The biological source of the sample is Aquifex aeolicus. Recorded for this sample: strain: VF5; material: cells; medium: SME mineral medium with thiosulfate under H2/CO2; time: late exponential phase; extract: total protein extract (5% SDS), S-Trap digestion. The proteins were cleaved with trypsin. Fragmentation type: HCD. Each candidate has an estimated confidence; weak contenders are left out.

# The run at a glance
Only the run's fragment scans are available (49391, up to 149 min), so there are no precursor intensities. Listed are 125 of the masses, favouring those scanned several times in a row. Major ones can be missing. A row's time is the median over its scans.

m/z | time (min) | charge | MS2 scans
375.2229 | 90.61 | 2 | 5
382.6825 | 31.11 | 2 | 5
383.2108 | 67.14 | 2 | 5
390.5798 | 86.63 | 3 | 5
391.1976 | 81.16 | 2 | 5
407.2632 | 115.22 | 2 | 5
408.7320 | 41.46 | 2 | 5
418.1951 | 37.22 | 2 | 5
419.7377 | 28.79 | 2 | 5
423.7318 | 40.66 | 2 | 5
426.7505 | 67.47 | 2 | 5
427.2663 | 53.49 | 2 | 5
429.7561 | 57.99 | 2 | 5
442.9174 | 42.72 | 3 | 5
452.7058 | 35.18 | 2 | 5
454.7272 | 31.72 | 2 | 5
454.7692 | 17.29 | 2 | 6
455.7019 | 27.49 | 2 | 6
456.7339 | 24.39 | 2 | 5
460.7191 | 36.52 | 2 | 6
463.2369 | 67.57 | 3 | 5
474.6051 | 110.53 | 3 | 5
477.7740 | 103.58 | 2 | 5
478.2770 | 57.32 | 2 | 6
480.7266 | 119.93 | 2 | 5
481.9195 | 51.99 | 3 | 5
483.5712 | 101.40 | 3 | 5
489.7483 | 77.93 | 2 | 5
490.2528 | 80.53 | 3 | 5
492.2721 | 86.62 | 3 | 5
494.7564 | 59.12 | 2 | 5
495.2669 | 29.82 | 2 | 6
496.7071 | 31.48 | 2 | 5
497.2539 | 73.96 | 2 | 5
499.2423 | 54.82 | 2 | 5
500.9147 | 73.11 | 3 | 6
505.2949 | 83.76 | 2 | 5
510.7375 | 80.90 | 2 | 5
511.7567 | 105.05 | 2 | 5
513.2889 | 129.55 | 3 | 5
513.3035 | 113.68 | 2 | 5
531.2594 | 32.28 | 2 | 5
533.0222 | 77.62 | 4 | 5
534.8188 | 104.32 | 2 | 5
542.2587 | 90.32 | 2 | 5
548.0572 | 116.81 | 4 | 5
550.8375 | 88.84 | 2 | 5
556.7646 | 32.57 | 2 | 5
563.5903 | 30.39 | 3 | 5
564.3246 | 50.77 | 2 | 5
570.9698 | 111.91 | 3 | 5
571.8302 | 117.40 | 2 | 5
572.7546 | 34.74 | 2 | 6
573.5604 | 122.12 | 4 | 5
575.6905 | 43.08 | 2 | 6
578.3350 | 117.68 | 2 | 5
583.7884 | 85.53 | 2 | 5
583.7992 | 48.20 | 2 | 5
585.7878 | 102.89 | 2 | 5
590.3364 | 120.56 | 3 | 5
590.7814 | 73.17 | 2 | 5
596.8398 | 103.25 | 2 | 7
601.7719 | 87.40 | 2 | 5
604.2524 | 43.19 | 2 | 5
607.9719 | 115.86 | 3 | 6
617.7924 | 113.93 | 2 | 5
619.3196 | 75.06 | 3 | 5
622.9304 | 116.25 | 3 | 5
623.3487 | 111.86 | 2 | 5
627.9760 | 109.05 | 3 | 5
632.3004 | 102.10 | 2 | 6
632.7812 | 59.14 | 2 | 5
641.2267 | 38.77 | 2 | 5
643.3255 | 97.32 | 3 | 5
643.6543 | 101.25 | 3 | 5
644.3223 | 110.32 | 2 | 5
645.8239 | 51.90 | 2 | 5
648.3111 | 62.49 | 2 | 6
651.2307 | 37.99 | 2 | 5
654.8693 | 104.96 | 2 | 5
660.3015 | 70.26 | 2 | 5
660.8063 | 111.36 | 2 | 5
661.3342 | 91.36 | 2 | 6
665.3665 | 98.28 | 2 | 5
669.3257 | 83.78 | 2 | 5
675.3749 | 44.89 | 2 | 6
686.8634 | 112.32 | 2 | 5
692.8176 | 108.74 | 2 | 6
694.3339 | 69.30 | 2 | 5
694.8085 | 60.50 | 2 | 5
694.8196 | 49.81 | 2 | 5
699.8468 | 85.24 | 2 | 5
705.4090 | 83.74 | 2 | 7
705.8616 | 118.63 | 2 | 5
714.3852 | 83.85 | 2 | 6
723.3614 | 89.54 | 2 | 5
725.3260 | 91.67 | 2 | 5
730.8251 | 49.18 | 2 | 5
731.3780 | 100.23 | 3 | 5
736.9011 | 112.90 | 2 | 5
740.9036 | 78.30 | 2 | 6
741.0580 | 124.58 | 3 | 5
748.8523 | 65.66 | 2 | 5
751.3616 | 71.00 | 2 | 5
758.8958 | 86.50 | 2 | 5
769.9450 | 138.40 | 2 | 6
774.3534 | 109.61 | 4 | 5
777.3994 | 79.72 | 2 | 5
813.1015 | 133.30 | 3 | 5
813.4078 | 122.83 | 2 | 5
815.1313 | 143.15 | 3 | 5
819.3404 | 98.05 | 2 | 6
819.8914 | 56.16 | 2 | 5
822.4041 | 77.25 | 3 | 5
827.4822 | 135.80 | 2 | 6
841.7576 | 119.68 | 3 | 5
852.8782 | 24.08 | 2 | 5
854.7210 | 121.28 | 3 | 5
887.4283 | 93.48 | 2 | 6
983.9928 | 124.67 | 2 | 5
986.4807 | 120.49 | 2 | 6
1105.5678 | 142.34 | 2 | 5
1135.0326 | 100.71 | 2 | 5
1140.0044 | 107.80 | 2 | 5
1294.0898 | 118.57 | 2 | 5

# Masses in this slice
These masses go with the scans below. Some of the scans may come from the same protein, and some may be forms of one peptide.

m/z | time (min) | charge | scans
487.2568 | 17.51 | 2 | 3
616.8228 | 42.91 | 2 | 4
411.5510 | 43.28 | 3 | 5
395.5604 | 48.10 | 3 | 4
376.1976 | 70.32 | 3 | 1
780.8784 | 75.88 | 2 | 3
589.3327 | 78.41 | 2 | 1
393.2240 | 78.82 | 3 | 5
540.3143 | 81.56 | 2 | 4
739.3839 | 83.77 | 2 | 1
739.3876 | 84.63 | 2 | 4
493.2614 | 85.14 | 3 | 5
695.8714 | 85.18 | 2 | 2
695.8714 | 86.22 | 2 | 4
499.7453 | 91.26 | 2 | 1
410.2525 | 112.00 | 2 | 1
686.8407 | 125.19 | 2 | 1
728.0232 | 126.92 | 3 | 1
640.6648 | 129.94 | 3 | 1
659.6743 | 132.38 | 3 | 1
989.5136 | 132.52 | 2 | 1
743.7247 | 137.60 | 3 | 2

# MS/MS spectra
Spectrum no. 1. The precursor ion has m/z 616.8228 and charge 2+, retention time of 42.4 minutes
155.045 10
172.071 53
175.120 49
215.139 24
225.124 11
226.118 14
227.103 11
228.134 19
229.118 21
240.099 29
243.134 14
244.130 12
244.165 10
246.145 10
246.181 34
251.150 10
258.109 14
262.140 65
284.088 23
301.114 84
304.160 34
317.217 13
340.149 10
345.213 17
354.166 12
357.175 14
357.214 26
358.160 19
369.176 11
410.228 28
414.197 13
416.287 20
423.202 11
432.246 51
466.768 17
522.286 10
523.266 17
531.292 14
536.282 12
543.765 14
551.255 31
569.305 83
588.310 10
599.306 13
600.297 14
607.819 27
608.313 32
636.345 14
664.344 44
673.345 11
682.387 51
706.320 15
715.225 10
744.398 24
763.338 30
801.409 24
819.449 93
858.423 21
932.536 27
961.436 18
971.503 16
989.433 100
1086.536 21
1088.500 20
Interpretation: GNEIHIHGIDK (prob. 99%)
From: Large ribosomal subunit protein uL6 (rplF, O67565)
Peak annotations:
155.045: b2-NH3
172.071: b2
215.139: internal EI-CO
225.124: internal EI-H2O
229.118: internal ID
243.134: internal EI
244.130: y2-H2O
251.150: internal IH
262.140: y2
284.088: b3-NH3
301.114: b3
357.175: internal NEI
357.214: y3-H2O
410.228: y7^2+
414.197: b4
423.202: internal HGID
432.246: y4
466.768: y8^2+
522.286: y9-H2O^2+
523.266: a5
531.292: y9^2+
543.765: b10^2+
551.255: b5
569.305: y5
588.310: y10^2+
607.819: precursor-H2O^2+
608.313: precursor-NH3^2+
636.345: a6
664.344: b6
682.387: y6
801.409: b7
819.449: y7
858.423: b8
932.536: y8
971.503: b9
1086.536: b10
Looks chimeric with: TRDEGFGPEVK (2+), giving y2 246.181, b6 706.320, b7 763.338, b9 989.433, b10 1088.500

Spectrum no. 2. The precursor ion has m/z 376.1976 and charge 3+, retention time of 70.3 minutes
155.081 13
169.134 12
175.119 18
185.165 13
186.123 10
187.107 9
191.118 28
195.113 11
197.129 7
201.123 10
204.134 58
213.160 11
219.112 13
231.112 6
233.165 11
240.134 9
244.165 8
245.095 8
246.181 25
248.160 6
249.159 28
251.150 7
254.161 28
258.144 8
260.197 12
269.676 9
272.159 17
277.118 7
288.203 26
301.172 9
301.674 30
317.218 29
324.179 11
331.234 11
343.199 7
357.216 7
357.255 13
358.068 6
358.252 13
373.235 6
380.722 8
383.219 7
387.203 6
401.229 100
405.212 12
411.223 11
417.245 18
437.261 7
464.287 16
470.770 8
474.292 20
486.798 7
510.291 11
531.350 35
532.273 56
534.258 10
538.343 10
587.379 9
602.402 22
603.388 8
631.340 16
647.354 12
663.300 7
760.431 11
Interpretation: KEFEEFIGK (prob. 99%)
From: DUF1122 domain-containing protein (aq_1966, O67778)
Peak annotations:
186.123: y2-H2O
187.107: y2-NH3
204.134: y2
240.134: b2-H2O
258.144: b2
317.218: y3
387.203: b3-H2O
405.212: b3
464.287: y4
534.258: b4
663.300: b5
Looks chimeric with: GPVLLHVYTK (3+), giving b2 155.081, y2 248.160, y3 411.223, y4 510.291, y5 647.354, y6 760.431

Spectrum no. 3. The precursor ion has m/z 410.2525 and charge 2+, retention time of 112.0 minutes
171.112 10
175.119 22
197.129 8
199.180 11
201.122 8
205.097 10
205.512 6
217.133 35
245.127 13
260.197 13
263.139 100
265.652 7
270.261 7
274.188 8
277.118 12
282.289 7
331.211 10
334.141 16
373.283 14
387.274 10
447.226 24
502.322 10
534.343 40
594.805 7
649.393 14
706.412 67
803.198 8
Interpretation: LGFELLK (prob. 99%)
From: DUF1122 domain-containing protein (aq_1966, O67778)
Peak annotations:
171.112: b2
260.197: y2
334.141: internal GFE
373.283: y3
447.226: b4
502.322: y4
649.393: y5
706.412: y6

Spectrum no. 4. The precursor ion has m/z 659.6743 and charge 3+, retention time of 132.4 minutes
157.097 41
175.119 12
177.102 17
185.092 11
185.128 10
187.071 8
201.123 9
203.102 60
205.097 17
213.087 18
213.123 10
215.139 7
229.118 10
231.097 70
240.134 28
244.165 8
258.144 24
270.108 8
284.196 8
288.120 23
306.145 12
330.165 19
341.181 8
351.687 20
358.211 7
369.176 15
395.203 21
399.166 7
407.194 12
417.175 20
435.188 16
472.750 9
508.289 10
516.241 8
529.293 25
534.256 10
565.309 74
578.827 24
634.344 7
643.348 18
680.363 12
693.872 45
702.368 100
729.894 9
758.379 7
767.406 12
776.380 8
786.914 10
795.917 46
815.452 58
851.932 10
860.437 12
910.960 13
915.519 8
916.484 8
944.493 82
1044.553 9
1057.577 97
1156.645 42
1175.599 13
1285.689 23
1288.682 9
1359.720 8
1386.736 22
Interpretation: GVTEGFTEVLEIHGLGYR (prob. 99%)
From: Large ribosomal subunit protein uL6 (rplF, O67565)
Peak annotations:
157.097: b2
175.119: y1
177.102: internal GF-CO
187.071: internal EG
201.123: internal VT
203.102: internal TE-CO
205.097: internal GF
213.087: internal TE-H2O
229.118: internal EV
231.097: internal TE
240.134: b3-H2O
258.144: b3
270.108: internal TEG-H2O
288.120: internal TEG
306.145: internal GFT
330.165: internal VTE
351.687: y6^2+
369.176: b4-H2O
395.203: y3
435.188: internal TEGF
472.750: y8^2+
508.289: y4
529.293: y9^2+
565.309: y5
578.827: y10^2+
634.344: y11-H2O^2+
643.348: y11^2+
693.872: y12^2+
702.368: y6
767.406: y13^2+
786.914: y14-H2O^2+
795.917: y14^2+
815.452: y7
851.932: y15-NH3^2+
860.437: y15^2+
910.960: y16^2+
944.493: y8
1057.577: y9
1156.645: y10
1285.689: y11
1386.736: y12

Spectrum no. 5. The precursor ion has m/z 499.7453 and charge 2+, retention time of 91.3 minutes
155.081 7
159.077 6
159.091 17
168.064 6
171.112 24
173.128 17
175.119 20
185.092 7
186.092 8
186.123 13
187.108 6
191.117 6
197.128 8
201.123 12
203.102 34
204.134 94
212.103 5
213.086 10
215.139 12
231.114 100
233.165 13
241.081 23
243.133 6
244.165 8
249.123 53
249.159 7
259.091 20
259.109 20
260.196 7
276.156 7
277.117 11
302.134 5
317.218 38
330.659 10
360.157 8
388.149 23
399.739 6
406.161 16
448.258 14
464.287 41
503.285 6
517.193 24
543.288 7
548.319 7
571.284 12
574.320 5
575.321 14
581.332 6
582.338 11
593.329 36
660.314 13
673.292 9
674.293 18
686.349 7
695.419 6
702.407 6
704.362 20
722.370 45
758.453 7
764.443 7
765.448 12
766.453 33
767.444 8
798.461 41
Compared with scan 2, the neutral mass is about 128.09 Da lighter. Recurring here: scan 2's y2, y3 and y4. Shifted by that mass: that scan's b3 to 277.117 (b2 here), b4 to 406.161 (b3 here).
Interpretation: EFEEFIGK (prob. 99%)
From: DUF1122 domain-containing protein (aq_1966, O67778)
Peak annotations:
186.123: y2-H2O
187.108: y2-NH3
204.134: y2
249.123: a2
259.109: b2-H2O
277.117: b2
317.218: y3
388.149: b3-H2O
406.161: b3
464.287: y4
517.193: b4-H2O
575.321: y5-H2O
593.329: y5
704.362: y6-H2O
722.370: y6

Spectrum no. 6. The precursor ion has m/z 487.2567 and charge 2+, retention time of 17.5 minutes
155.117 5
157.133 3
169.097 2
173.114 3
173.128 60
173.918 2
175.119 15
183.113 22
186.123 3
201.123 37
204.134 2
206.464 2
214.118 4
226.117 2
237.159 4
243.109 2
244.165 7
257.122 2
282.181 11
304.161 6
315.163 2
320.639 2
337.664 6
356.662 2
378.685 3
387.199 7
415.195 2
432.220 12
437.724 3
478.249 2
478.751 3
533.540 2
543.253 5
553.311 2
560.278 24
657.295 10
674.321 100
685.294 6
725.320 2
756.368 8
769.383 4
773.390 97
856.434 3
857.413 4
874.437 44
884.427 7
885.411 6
Interpretation: VTVNQQER (prob. 99%)
From: Large ribosomal subunit protein uL6 (rplF, O67565)
Peak annotations:
173.128: a2
175.119: y1
183.113: b2-H2O
186.123: internal VN-CO
201.123: b2
214.118: internal VN
243.109: internal NQ
257.122: internal QQ
282.181: b3-H2O
304.161: y2
337.664: y5^2+
378.685: y6-NH3^2+
387.199: y6^2+
415.195: y3-NH3
432.220: y3
437.724: y7^2+
478.249: precursor-H2O^2+
543.253: y4-NH3
560.278: y4
657.295: y5-NH3
674.321: y5
756.368: y6-NH3
773.390: y6
856.434: y7-H2O
857.413: y7-NH3
874.437: y7

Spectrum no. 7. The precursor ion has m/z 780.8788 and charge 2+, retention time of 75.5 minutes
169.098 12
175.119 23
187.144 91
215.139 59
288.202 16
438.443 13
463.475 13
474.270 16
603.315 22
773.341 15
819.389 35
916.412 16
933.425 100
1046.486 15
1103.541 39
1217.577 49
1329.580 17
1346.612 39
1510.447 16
Interpretation: TLENGINSEEGEIR (prob. 99%)
From: DUF1122 domain-containing protein (aq_1966, O67778)
Peak annotations:
175.119: y1
187.144: a2
215.139: b2
288.202: y2
474.270: y4
603.315: y5
819.389: y7
916.412: y8-NH3
933.425: y8
1103.541: y10
1217.577: y11
1329.580: y12-NH3
1346.612: y12

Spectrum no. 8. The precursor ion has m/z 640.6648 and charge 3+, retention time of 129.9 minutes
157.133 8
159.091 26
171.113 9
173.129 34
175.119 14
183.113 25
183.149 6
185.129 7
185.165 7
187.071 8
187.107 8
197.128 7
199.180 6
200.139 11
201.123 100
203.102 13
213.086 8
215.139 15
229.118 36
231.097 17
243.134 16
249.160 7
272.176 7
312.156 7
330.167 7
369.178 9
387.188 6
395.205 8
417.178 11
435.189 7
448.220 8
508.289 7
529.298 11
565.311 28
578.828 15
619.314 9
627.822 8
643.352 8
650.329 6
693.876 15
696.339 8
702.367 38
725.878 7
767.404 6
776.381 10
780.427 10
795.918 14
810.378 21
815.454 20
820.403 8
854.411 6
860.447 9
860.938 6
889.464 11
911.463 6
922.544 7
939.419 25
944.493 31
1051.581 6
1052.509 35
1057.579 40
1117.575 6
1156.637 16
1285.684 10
Against scan 4, the neutral mass is about 57.03 Da lighter. Shared peaks include scan 4's y10, y10^2+, y11, y11^2+, y12^2+, y13^2+, y14^2+ and y15^2+.
Interpretation: VTEGFTEVLEIHGLGYR (prob. 99%)
From: Large ribosomal subunit protein uL6 (rplF, O67565)
Peak annotations:
171.113: internal GL
173.129: a2
175.119: y1
183.113: b2-H2O
187.071: internal EG
201.123: b2
203.102: internal TE-CO
213.086: internal TE-H2O
215.139: internal LE-CO
229.118: internal EV
231.097: internal TE
243.134: internal LE
312.156: b3-H2O
330.167: b3
369.178: b4-H2O
387.188: b4
395.205: y3
435.189: internal TEGF
508.289: y4
529.298: y9^2+
565.311: y5
578.828: y10^2+
643.352: y11^2+
693.876: y12^2+
702.367: y6
767.404: y13^2+
795.918: y14^2+
815.454: y7
860.447: y15^2+
944.493: y8
1057.579: y9
1156.637: y10
1285.684: y11

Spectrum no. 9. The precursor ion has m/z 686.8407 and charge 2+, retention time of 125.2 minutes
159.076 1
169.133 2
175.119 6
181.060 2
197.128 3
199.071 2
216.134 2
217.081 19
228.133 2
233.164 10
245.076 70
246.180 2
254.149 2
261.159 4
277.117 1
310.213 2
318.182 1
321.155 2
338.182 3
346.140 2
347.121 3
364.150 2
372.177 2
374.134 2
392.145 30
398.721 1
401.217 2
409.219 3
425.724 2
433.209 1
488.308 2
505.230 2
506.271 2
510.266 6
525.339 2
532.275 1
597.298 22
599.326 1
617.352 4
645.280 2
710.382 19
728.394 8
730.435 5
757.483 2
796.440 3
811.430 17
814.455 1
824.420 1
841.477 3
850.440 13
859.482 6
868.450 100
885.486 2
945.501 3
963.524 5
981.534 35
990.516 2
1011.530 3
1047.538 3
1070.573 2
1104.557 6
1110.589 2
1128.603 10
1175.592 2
Interpretation: no peptide assigned
Several fragments fit a peptide of similar m/z: LGFDVIPQENLK (2+), giving b3 318.182, b4 433.209, b5 532.275, y6 728.394, y7 841.477

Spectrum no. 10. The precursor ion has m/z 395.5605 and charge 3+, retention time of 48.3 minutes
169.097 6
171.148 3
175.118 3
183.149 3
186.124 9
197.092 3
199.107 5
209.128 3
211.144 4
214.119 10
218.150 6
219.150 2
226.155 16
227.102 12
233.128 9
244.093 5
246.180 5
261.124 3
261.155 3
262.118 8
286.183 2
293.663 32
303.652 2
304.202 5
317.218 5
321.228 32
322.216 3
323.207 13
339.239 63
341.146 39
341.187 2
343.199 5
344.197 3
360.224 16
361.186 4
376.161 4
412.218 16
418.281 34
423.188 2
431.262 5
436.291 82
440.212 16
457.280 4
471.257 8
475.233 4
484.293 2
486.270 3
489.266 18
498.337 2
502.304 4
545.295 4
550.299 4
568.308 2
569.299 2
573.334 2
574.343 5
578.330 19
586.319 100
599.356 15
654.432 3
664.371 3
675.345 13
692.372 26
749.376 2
Interpretation: KPIPYPENVK (prob. 99%)
From: Large ribosomal subunit protein uL6 (rplF, O67565)
Peak annotations:
183.149: internal PI-CO
186.124: internal NV-CO
199.107: internal PE-CO
209.128: b2-NH3
211.144: internal PI
214.119: internal NV
226.155: b2
227.102: internal PE
233.128: internal PY-CO
244.093: internal EN
246.180: y2
261.124: internal PY
293.663: y5^2+
321.228: b3-H2O
322.216: b3-NH3
339.239: b3
341.146: internal PEN
343.199: y3-NH3
360.224: y3
418.281: b4-H2O
436.291: b4
440.212: internal PENV
471.257: y4-H2O
489.266: y4
568.308: y5-H2O
586.319: y5
599.356: b5
749.376: y6

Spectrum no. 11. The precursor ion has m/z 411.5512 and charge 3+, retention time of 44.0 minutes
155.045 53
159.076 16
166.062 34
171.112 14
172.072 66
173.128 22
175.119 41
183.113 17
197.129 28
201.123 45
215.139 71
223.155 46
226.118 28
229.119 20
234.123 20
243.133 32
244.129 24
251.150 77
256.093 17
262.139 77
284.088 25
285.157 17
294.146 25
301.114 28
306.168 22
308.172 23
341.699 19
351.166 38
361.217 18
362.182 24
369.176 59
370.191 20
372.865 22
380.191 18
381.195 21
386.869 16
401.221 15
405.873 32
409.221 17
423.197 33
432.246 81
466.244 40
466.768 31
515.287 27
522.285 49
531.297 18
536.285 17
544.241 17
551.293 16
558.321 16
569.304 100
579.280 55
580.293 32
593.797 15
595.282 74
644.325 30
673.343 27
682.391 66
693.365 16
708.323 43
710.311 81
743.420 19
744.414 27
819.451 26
The same neutral mass as scan 1, at another charge, but 2 min later. The peaks in common include that scan's b3, y2, y4, y5, y6, y7, y8^2+ and y9^2+.
Interpretation: GNEIHIHGIDK (prob. 99%)
From: Large ribosomal subunit protein uL6 (rplF, O67565)
Peak annotations:
155.045: b2-NH3
172.072: b2
244.129: y2-H2O
262.139: y2
284.088: b3-NH3
285.157: y5^2+
301.114: b3
308.172: internal IHG
341.699: y6^2+
362.182: internal EIH-H2O
380.191: internal EIH
401.221: y7-H2O^2+
405.873: precursor-NH3^3+
423.197: internal HGID
432.246: y4
466.768: y8^2+
522.285: y9-H2O^2+
531.297: y9^2+
551.293: y5-H2O
569.304: y5
682.391: y6
819.451: y7

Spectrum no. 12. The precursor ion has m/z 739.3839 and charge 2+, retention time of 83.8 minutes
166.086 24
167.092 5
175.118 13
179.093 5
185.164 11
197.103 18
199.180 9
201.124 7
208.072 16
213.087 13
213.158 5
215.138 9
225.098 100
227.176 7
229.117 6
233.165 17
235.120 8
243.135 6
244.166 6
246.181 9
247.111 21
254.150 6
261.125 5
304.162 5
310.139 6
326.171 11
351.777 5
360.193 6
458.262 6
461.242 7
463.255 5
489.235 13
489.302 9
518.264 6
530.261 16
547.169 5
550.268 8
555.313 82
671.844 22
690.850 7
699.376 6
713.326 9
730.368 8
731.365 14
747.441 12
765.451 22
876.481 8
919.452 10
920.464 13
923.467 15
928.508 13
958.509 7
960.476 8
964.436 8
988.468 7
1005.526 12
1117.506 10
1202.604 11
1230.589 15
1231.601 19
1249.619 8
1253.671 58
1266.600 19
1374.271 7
Interpretation: SHPDIYPIPPDVK (prob. 90%)
From: Large ribosomal subunit protein uL6 (rplF, O67565)
Peak annotations:
197.103: a2
201.124: internal DI-CO
213.087: internal PD
225.098: b2
229.117: internal DI
235.120: internal HP
246.181: y2
261.125: internal YP
310.139: internal PPD
326.171: internal PDI
458.262: y4
489.235: internal PDIY
550.268: b5
555.313: y5
699.376: internal PDIYPI
713.326: b6
747.441: y7-H2O
765.451: y7
923.467: b8
928.508: y8
1253.671: y11

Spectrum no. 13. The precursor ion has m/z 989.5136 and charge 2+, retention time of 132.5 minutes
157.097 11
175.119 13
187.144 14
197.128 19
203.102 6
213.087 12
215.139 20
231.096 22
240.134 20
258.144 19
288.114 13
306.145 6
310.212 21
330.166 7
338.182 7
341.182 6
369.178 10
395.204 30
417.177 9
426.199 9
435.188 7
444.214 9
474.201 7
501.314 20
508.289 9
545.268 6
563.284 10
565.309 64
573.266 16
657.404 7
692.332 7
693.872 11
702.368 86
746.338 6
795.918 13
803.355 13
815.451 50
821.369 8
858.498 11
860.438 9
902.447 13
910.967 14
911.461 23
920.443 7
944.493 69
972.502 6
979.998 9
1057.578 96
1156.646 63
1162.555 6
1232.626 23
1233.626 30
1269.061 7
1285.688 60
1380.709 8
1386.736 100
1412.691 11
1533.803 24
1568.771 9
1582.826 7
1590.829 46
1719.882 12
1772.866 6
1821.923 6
Interpretation: GVTEGFTEVLEIHGLGYR picked at isotope +1 (prob. 99%)
From: Large ribosomal subunit protein uL6 (rplF, O67565)
Peak annotations:
157.097: b2
175.119: y1
203.102: internal TE-CO
213.087: internal TE-H2O
231.096: internal TE
240.134: b3-H2O
258.144: b3
306.145: internal GFT
330.166: internal VTE
338.182: y2
369.178: b4-H2O
395.204: y3
426.199: b5-H2O
435.188: internal TEGF
508.289: y4
565.309: y5
573.266: b6-H2O
693.872: y12^2+
702.368: y6
795.918: y14^2+
803.355: b8-H2O
815.451: y7
821.369: b8
860.438: y15^2+
902.447: y16-NH3^2+
910.967: y16^2+
911.461: y16^2+ isotope
920.443: b9
944.493: y8
979.998: precursor-H2O^2+
1057.578: y9
1156.646: y10
1162.555: b11
1285.688: y11
1386.736: y12
1533.803: y13
1590.829: y14
1719.882: y15

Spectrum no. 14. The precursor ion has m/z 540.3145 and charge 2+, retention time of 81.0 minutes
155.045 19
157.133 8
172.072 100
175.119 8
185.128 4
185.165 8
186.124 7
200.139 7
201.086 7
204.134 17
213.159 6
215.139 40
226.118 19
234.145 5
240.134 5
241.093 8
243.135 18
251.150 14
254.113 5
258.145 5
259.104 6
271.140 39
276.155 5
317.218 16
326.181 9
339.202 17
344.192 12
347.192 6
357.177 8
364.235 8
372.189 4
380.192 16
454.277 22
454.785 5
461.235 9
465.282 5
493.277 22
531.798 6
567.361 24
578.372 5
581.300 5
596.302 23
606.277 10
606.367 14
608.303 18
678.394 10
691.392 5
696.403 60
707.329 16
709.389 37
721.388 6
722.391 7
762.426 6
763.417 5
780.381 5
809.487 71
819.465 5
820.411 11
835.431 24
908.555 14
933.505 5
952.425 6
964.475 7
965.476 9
Interpretation: GNVLELHLGK (prob. 99%)
From: Large ribosomal subunit protein uL6 (rplF, O67565)
Peak annotations:
155.045: b2-NH3
172.072: b2
185.165: internal VL-CO
186.124: y2-H2O
204.134: y2
213.159: internal VL
215.139: internal LE-CO
243.135: internal LE
251.150: internal LH
254.113: b3-NH3
271.140: b3
317.218: y3
364.235: internal LHL
380.192: internal ELH
454.277: y4
454.785: y8^2+
493.277: internal LELH
531.798: precursor-NH3^2+
567.361: y5
678.394: y6-H2O
696.403: y6
809.487: y7
908.555: y8

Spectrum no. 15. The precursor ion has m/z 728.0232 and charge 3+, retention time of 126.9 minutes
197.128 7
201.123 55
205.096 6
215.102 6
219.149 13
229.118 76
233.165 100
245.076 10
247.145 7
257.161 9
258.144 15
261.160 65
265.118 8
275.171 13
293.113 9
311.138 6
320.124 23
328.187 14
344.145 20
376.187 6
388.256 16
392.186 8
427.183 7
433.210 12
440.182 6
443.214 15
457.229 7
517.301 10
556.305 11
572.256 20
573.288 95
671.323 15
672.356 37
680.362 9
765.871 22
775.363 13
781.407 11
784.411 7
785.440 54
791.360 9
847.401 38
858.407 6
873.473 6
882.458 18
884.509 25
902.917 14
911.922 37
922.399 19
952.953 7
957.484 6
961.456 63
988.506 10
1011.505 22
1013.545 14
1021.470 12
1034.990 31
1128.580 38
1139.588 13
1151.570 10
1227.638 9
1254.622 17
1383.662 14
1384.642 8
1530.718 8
Interpretation: IFVEYFEDKETTYELQK (prob. 99%)
From: DUF1122 domain-containing protein (aq_1966, O67778)
Peak annotations:
219.149: internal FV-CO
233.165: a2
245.076: internal ED
247.145: internal FV
257.161: y2-H2O
258.144: y2-NH3
261.160: b2
265.118: internal TY
275.171: y2
293.113: internal EY
311.138: internal YF
376.187: internal FVE
388.256: y3
440.182: internal EYF
517.301: y4
680.362: y5
765.871: y12^2+
781.407: y6
847.401: y13^2+
882.458: y7
902.917: y14-H2O^2+
911.922: y14^2+
952.953: y15-NH3^2+
961.456: y15^2+
1011.505: y8
1034.990: y16^2+
1139.588: y9
1254.622: y10
1383.662: y11
1384.642: b11-NH3
1530.718: y12
Looks chimeric with: DLVDEVIVPAEEK (2+), giving b2 229.118, b3 328.187, b4 443.214, b5 572.256, y5 573.288, b6 671.323, y6 672.356, b7 784.411, y7 785.440, y8 884.509, y9 1013.545, y10 1128.580, y11 1227.638

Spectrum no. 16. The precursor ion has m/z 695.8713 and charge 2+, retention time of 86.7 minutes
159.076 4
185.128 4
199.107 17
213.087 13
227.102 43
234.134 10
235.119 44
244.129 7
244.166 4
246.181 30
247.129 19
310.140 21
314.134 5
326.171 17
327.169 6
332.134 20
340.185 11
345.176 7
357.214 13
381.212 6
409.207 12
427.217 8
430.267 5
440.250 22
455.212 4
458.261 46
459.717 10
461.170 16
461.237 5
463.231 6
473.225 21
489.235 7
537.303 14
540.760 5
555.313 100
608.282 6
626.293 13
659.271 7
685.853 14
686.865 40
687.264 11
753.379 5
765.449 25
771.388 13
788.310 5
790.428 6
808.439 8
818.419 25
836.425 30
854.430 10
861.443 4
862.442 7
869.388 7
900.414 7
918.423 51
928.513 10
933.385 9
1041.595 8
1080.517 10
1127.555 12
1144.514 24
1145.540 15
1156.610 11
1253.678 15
Against scan 12, this peptide measures about 87.03 Da lighter. The peaks in common include scan 12's y2, y4, y5, y7, y8 and y11. Moved by the same mass: that scan's b6 to 626.293 (b5 here), b8 to 836.425 (b7 here).
Interpretation: HPDIYPIPPDVK (prob. 99%)
From: Large ribosomal subunit protein uL6 (rplF, O67565)
Peak annotations:
213.087: internal PD
235.119: b2
246.181: y2
310.140: internal PPD
326.171: internal PDI
332.134: b3-H2O
409.207: internal PPDV
440.250: y4-H2O
458.261: y4
463.231: b4
489.235: internal PDIY
537.303: y5-H2O
555.313: y5
608.282: b5-H2O
626.293: b5
686.865: precursor-H2O^2+
765.449: y7
808.439: a7
818.419: b7-H2O
836.425: b7
928.513: y8
1041.595: y9
1127.555: b10-H2O
1253.678: y11

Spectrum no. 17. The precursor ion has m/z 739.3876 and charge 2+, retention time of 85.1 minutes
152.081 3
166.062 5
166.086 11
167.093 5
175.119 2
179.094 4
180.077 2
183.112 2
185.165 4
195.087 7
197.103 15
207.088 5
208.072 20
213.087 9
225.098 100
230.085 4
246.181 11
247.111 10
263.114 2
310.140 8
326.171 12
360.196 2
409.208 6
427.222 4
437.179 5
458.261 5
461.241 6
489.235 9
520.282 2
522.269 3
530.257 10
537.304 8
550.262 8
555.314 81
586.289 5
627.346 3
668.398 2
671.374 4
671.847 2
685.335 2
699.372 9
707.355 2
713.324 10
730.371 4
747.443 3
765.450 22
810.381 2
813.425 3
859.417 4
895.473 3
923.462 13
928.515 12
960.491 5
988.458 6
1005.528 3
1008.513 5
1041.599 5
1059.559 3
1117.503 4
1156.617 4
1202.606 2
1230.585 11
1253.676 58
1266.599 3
The same precursor as scan 12. Recurring here: that scan's b6, b8, y2, y4, y5, y7, y8 and y11.
Interpretation: SHPDIYPIPPDVK (prob. 99%)
From: Large ribosomal subunit protein uL6 (rplF, O67565)
Peak annotations:
197.103: a2
207.088: b2-H2O
213.087: internal PD
225.098: b2
246.181: y2
310.140: internal PPD
326.171: internal PDI
409.208: internal PPDV
437.179: b4
458.261: y4
489.235: internal PDIY
522.269: a5
537.304: y5-H2O
550.262: b5
555.314: y5
586.289: internal PDIYP
627.346: y11^2+
668.398: y6
685.335: a6
699.372: internal PDIYPI
713.324: b6
747.443: y7-H2O
765.450: y7
810.381: b7
895.473: a8
923.462: b8
928.515: y8
1041.599: y9
1156.617: y10
1253.676: y11

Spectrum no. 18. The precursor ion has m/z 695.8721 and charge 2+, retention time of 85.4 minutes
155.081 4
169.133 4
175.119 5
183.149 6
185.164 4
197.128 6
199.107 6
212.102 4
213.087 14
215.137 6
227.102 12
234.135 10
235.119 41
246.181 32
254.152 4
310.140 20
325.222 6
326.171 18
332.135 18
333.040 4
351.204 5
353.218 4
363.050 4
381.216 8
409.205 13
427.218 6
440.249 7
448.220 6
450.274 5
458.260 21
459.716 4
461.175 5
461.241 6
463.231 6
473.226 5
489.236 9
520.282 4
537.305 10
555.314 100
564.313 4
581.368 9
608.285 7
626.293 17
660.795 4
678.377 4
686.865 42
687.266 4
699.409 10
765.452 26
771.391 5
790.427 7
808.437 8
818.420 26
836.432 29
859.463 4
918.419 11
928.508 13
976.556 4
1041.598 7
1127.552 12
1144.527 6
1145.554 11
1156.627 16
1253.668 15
The same precursor as scan 16. Shared peaks include that scan's b7, y2, y4, y5, y7, y8, y9 and y11.
Interpretation: HPDIYPIPPDVK (prob. 99%)
From: Large ribosomal subunit protein uL6 (rplF, O67565)
Peak annotations:
213.087: internal PD
235.119: b2
246.181: y2
310.140: internal PPD
326.171: internal PDI
332.135: b3-H2O
409.205: internal PPDV
440.249: y4-H2O
458.260: y4
463.231: b4
489.236: internal PDIY
537.305: y5-H2O
555.314: y5
608.285: b5-H2O
626.293: b5
686.865: precursor-H2O^2+
765.452: y7
808.437: a7
818.420: b7-H2O
836.432: b7
928.508: y8
1041.598: y9
1127.552: b10-H2O
1145.554: b10
1156.627: y10
1253.668: y11

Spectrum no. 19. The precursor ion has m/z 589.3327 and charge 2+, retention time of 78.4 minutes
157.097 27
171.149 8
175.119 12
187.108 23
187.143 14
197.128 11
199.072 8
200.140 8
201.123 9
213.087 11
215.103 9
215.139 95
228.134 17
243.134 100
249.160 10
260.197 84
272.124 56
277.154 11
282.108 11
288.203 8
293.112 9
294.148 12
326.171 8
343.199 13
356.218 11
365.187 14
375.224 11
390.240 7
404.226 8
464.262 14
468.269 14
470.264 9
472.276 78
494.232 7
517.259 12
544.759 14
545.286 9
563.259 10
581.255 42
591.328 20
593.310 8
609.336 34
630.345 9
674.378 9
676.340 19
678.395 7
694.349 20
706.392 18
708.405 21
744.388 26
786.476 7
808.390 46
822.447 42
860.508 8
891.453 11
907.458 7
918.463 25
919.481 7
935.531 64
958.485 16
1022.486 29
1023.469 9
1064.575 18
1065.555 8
Interpretation: LELNVHPDIK (prob. 99%)
From: Large ribosomal subunit protein uL6 (rplF, O67565)
Peak annotations:
200.140: internal LN-CO
213.087: internal PD
215.139: a2
228.134: internal LN
243.134: b2
260.197: y2
326.171: internal PDI
356.218: b3
375.224: y3
464.262: internal LNVH
468.269: y8^2+
470.264: b4
472.276: y4
591.328: y5-H2O
609.336: y5
678.395: a6
706.392: b6
708.405: y6
822.447: y7
918.463: b8
935.531: y8
1064.575: y9
Looks chimeric with: GVDVNISEAM(+15.99)K (2+), giving b2 157.097, b3 272.124, y2 294.148, y3 365.187, y4 494.232, y6 694.349, y7 808.390, y8 907.458, y9 1022.486

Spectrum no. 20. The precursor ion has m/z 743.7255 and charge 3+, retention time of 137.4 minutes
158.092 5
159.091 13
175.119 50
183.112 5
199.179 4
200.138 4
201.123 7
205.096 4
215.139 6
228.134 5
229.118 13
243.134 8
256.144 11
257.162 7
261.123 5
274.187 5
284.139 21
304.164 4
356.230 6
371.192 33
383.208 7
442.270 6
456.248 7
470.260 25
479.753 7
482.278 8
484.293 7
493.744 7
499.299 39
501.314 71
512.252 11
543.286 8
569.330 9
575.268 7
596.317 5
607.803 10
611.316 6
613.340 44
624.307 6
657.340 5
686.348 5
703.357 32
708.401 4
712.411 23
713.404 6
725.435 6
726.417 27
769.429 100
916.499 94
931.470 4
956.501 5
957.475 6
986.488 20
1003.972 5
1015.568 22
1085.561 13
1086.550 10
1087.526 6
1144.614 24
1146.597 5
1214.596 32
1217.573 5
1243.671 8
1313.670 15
Interpretation: KPYWQPWVEVFGVNPNLR (prob. 99%)
From: DUF1122 domain-containing protein (aq_1966, O67778)
Peak annotations:
158.092: y1-NH3
159.091: imm W
175.119: y1
200.138: internal NL-CO
201.123: internal VE-CO
205.096: internal FG
228.134: internal NL
229.118: internal VE
256.144: internal PW-CO
261.123: internal PY
284.139: internal PW
304.164: internal VFG
383.208: internal PWV
482.278: y4-NH3
493.744: b7^2+
499.299: y4
512.252: internal PWVE
543.286: b8^2+
596.317: y5-NH3
607.803: b9^2+
611.316: internal PWVEV
613.340: y5
657.340: b10^2+
703.357: b5
712.411: y6
769.429: y7
916.499: y8
986.488: b7
1015.568: y9
1085.561: b8
1144.614: y10
1214.596: b9
1243.671: y11
1313.670: b10

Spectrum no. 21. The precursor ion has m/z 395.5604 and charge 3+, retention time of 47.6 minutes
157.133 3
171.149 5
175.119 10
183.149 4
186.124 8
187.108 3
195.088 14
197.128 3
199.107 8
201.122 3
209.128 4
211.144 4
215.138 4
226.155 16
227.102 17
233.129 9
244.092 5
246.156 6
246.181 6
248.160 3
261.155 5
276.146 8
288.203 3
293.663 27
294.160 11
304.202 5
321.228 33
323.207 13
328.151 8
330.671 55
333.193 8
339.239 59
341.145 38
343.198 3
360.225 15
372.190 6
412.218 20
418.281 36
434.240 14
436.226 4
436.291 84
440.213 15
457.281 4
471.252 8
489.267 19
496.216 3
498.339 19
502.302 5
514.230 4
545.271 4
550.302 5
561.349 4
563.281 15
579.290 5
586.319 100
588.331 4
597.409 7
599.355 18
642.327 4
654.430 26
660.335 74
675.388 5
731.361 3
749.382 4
Same precursor as scan 10. Recurring here: that scan's b4, b5, y2, y3, y4, y5, y5^2+ and y6.
Interpretation: KPIPYPENVK (prob. 99%)
From: Large ribosomal subunit protein uL6 (rplF, O67565)
Peak annotations:
183.149: internal PI-CO
199.107: internal PE-CO
209.128: b2-NH3
211.144: internal PI
226.155: b2
227.102: internal PE
244.092: internal EN
246.181: y2
293.663: y5^2+
321.228: b3-H2O
339.239: b3
341.145: internal PEN
343.198: y3-NH3
360.225: y3
418.281: b4-H2O
436.291: b4
440.213: internal PENV
471.252: y4-H2O
489.267: y4
586.319: y5
599.355: b5
749.382: y6

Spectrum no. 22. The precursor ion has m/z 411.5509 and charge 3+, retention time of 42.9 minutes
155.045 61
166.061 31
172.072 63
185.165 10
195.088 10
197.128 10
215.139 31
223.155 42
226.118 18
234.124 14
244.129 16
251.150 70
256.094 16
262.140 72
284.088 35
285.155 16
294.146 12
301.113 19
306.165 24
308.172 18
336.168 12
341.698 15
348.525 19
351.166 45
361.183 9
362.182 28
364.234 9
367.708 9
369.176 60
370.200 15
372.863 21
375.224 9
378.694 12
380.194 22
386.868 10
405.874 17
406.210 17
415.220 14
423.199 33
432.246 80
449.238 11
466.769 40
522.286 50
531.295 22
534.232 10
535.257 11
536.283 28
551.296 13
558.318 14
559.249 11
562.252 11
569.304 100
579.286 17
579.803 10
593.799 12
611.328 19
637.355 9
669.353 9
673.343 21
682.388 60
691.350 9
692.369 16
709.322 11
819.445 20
The same neutral mass as scan 1, at another charge. The peaks in common include scan 1's b3, y2, y4, y5, y6, y7, y8^2+ and y9^2+.
Interpretation: GNEIHIHGIDK (prob. 99%)
From: Large ribosomal subunit protein uL6 (rplF, O67565)
Peak annotations:
155.045: b2-NH3
172.072: b2
195.088: internal HG
223.155: internal IH-CO
244.129: y2-H2O
251.150: internal IH
262.140: y2
284.088: b3-NH3
285.155: y5^2+
301.113: b3
308.172: internal IHG
341.698: y6^2+
362.182: internal EIH-H2O
364.234: internal IHI
375.224: y3
380.194: internal EIH
405.874: precursor-NH3^3+
406.210: precursor-NH3^3+ isotope
415.220: y4-NH3
423.199: internal HGID
432.246: y4
466.769: y8^2+
522.286: y9-H2O^2+
531.295: y9^2+
534.232: b5-NH3
535.257: b10-NH3^2+
551.296: y5-H2O
569.304: y5
579.803: y10-NH3^2+
682.388: y6
819.445: y7

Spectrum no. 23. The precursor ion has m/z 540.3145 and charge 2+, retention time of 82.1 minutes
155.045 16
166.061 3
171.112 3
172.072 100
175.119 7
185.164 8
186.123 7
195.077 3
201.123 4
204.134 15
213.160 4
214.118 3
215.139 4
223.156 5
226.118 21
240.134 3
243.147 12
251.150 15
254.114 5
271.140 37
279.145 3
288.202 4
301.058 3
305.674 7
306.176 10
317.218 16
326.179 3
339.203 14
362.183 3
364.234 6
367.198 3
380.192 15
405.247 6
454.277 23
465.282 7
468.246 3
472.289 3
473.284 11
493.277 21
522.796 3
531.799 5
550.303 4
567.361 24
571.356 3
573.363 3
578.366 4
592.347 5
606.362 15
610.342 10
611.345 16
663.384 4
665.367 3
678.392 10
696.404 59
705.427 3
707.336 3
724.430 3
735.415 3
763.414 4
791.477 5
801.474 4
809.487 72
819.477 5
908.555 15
Same precursor as scan 14. The peaks in common include scan 14's b3, y2, y3, y4, y5, y6, y7 and y8.
Interpretation: GNVLELHLGK (prob. 99%)
From: Large ribosomal subunit protein uL6 (rplF, O67565)
Peak annotations:
155.045: b2-NH3
171.112: internal LG
172.072: b2
185.164: internal VL-CO
186.123: y2-H2O
204.134: y2
213.160: internal VL
214.118: internal NV
223.156: internal LH-CO
243.147: a3
251.150: internal LH
254.114: b3-NH3
271.140: b3
317.218: y3
362.183: internal ELH-H2O
364.234: internal LHL
367.198: b4-NH3
380.192: internal ELH
405.247: y7^2+
454.277: y4
493.277: internal LELH
531.799: precursor-NH3^2+
567.361: y5
678.392: y6-H2O
696.404: y6
735.415: a7
763.414: b7
791.477: y7-H2O
809.487: y7
908.555: y8

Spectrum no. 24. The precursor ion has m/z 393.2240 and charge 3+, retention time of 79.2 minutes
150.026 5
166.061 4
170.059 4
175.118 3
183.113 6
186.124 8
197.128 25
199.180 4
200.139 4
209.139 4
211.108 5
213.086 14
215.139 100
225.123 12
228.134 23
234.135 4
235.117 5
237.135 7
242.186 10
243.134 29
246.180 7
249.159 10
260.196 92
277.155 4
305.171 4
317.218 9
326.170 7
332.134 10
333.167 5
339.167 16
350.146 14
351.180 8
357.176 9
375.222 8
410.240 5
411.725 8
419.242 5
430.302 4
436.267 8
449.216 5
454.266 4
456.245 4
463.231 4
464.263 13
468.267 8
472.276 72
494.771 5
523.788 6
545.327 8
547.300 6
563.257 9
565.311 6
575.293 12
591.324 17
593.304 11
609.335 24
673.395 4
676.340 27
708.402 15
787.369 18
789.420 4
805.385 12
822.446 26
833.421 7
The same neutral mass as scan 19, at another charge. The peaks in common include that scan's b2, y2, y3, y4, y5, y6, y7 and y8^2+.
Interpretation: LELNVHPDIK (prob. 99%)
From: Large ribosomal subunit protein uL6 (rplF, O67565)
Peak annotations:
200.139: internal LN-CO
209.139: internal VH-CO
213.086: internal PD
215.139: a2
225.123: b2-H2O
228.134: internal LN
235.117: internal HP
237.135: internal VH
242.186: y2-H2O
243.134: b2
260.196: y2
305.171: y5^2+
326.170: internal PDI
339.167: internal ELN-H2O
350.146: internal HPD
351.180: internal NVH
357.176: internal ELN
375.222: y3
411.725: y7^2+
449.216: internal VHPD
454.266: y4-H2O
456.245: internal ELNV
463.231: internal HPDI
464.263: internal LNVH
468.267: y8^2+
472.276: y4
523.788: y9-H2O^2+
591.324: y5-H2O
609.335: y5
708.402: y6
822.446: y7

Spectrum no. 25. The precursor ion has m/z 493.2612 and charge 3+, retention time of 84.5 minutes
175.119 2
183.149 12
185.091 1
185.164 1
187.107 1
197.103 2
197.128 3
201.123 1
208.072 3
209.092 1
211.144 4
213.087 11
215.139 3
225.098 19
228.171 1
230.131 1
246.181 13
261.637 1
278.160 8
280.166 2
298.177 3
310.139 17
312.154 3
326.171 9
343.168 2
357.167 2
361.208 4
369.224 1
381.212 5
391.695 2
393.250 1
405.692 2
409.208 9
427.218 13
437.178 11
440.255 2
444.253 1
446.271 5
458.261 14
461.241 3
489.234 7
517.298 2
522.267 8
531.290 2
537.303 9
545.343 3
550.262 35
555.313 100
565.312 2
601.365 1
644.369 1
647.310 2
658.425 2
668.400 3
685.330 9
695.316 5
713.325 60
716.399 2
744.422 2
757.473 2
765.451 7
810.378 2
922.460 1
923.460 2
The same neutral mass as scan 17, at another charge. Shared peaks include that scan's b6, b7, b8, y2, y4, y5, y6 and y7.
Interpretation: SHPDIYPIPPDVK (prob. 99%)
From: Large ribosomal subunit protein uL6 (rplF, O67565)
Peak annotations:
183.149: internal PI-CO
185.091: internal PD-CO
197.103: a2
211.144: internal PI
213.087: internal PD
225.098: b2
228.171: y2-H2O
246.181: y2
278.160: y5^2+
310.139: internal PPD
312.154: internal PDV
326.171: internal PDI
357.167: b6^2+
361.208: y3
405.692: b7^2+
409.208: internal PPDV
437.178: b4
440.255: y4-H2O
458.261: y4
489.234: internal PDIY
522.267: a5
537.303: y5-H2O
550.262: b5
555.313: y5
668.400: y6
685.330: a6
695.316: b6-H2O
713.325: b6
765.451: y7
810.378: b7
923.460: b8

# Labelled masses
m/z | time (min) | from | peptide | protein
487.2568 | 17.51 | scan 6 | VTVNQQER | rplF
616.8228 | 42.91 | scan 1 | GNEIHIHGIDK | rplF
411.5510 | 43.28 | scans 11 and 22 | GNEIHIHGIDK | rplF
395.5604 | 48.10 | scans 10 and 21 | KPIPYPENVK | rplF
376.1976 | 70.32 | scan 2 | KEFEEFIGK | DUF1122 domain-containing protein (O67778)
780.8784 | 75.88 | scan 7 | TLENGINSEEGEIR | DUF1122 domain-containing protein (O67778)
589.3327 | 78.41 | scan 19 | LELNVHPDIK | rplF
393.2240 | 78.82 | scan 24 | LELNVHPDIK | rplF
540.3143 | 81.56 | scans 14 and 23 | GNVLELHLGK | rplF
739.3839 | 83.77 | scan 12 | SHPDIYPIPPDVK | rplF
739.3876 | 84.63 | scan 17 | SHPDIYPIPPDVK | rplF
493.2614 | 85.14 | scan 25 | SHPDIYPIPPDVK | rplF
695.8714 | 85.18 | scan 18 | HPDIYPIPPDVK | rplF
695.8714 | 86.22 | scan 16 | HPDIYPIPPDVK | rplF
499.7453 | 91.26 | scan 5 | EFEEFIGK | DUF1122 domain-containing protein (O67778)
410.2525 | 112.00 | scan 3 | LGFELLK | DUF1122 domain-containing protein (O67778)
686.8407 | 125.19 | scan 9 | unknown | -
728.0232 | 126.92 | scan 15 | IFVEYFEDKETTYELQK | DUF1122 domain-containing protein (O67778)
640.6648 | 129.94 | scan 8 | VTEGFTEVLEIHGLGYR | rplF
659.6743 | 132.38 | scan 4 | GVTEGFTEVLEIHGLGYR | rplF
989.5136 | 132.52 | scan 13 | GVTEGFTEVLEIHGLGYR picked at isotope +1 | rplF
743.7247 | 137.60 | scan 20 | KPYWQPWVEVFGVNPNLR | DUF1122 domain-containing protein (O67778)

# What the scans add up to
- Scans 1, 4, 6, 8, 10, 11, 12, 13, 14, 16, 17, 18, 19, 21, 22, 23, 24 and 25: 9 peptides of Large ribosomal subunit protein uL6 (rplF, O67565). These scans cover residues 7-16, 35-52, 82-99, 104-126 and 131-141 of its 183 residues.
- Scans 2, 3, 5, 7, 15 and 20: 6 peptides of DUF1122 domain-containing protein (aq_1966, O67778). These scans cover residues 10-23, 57-74, 97-113, 122-128 and 170-178 of its 201 residues.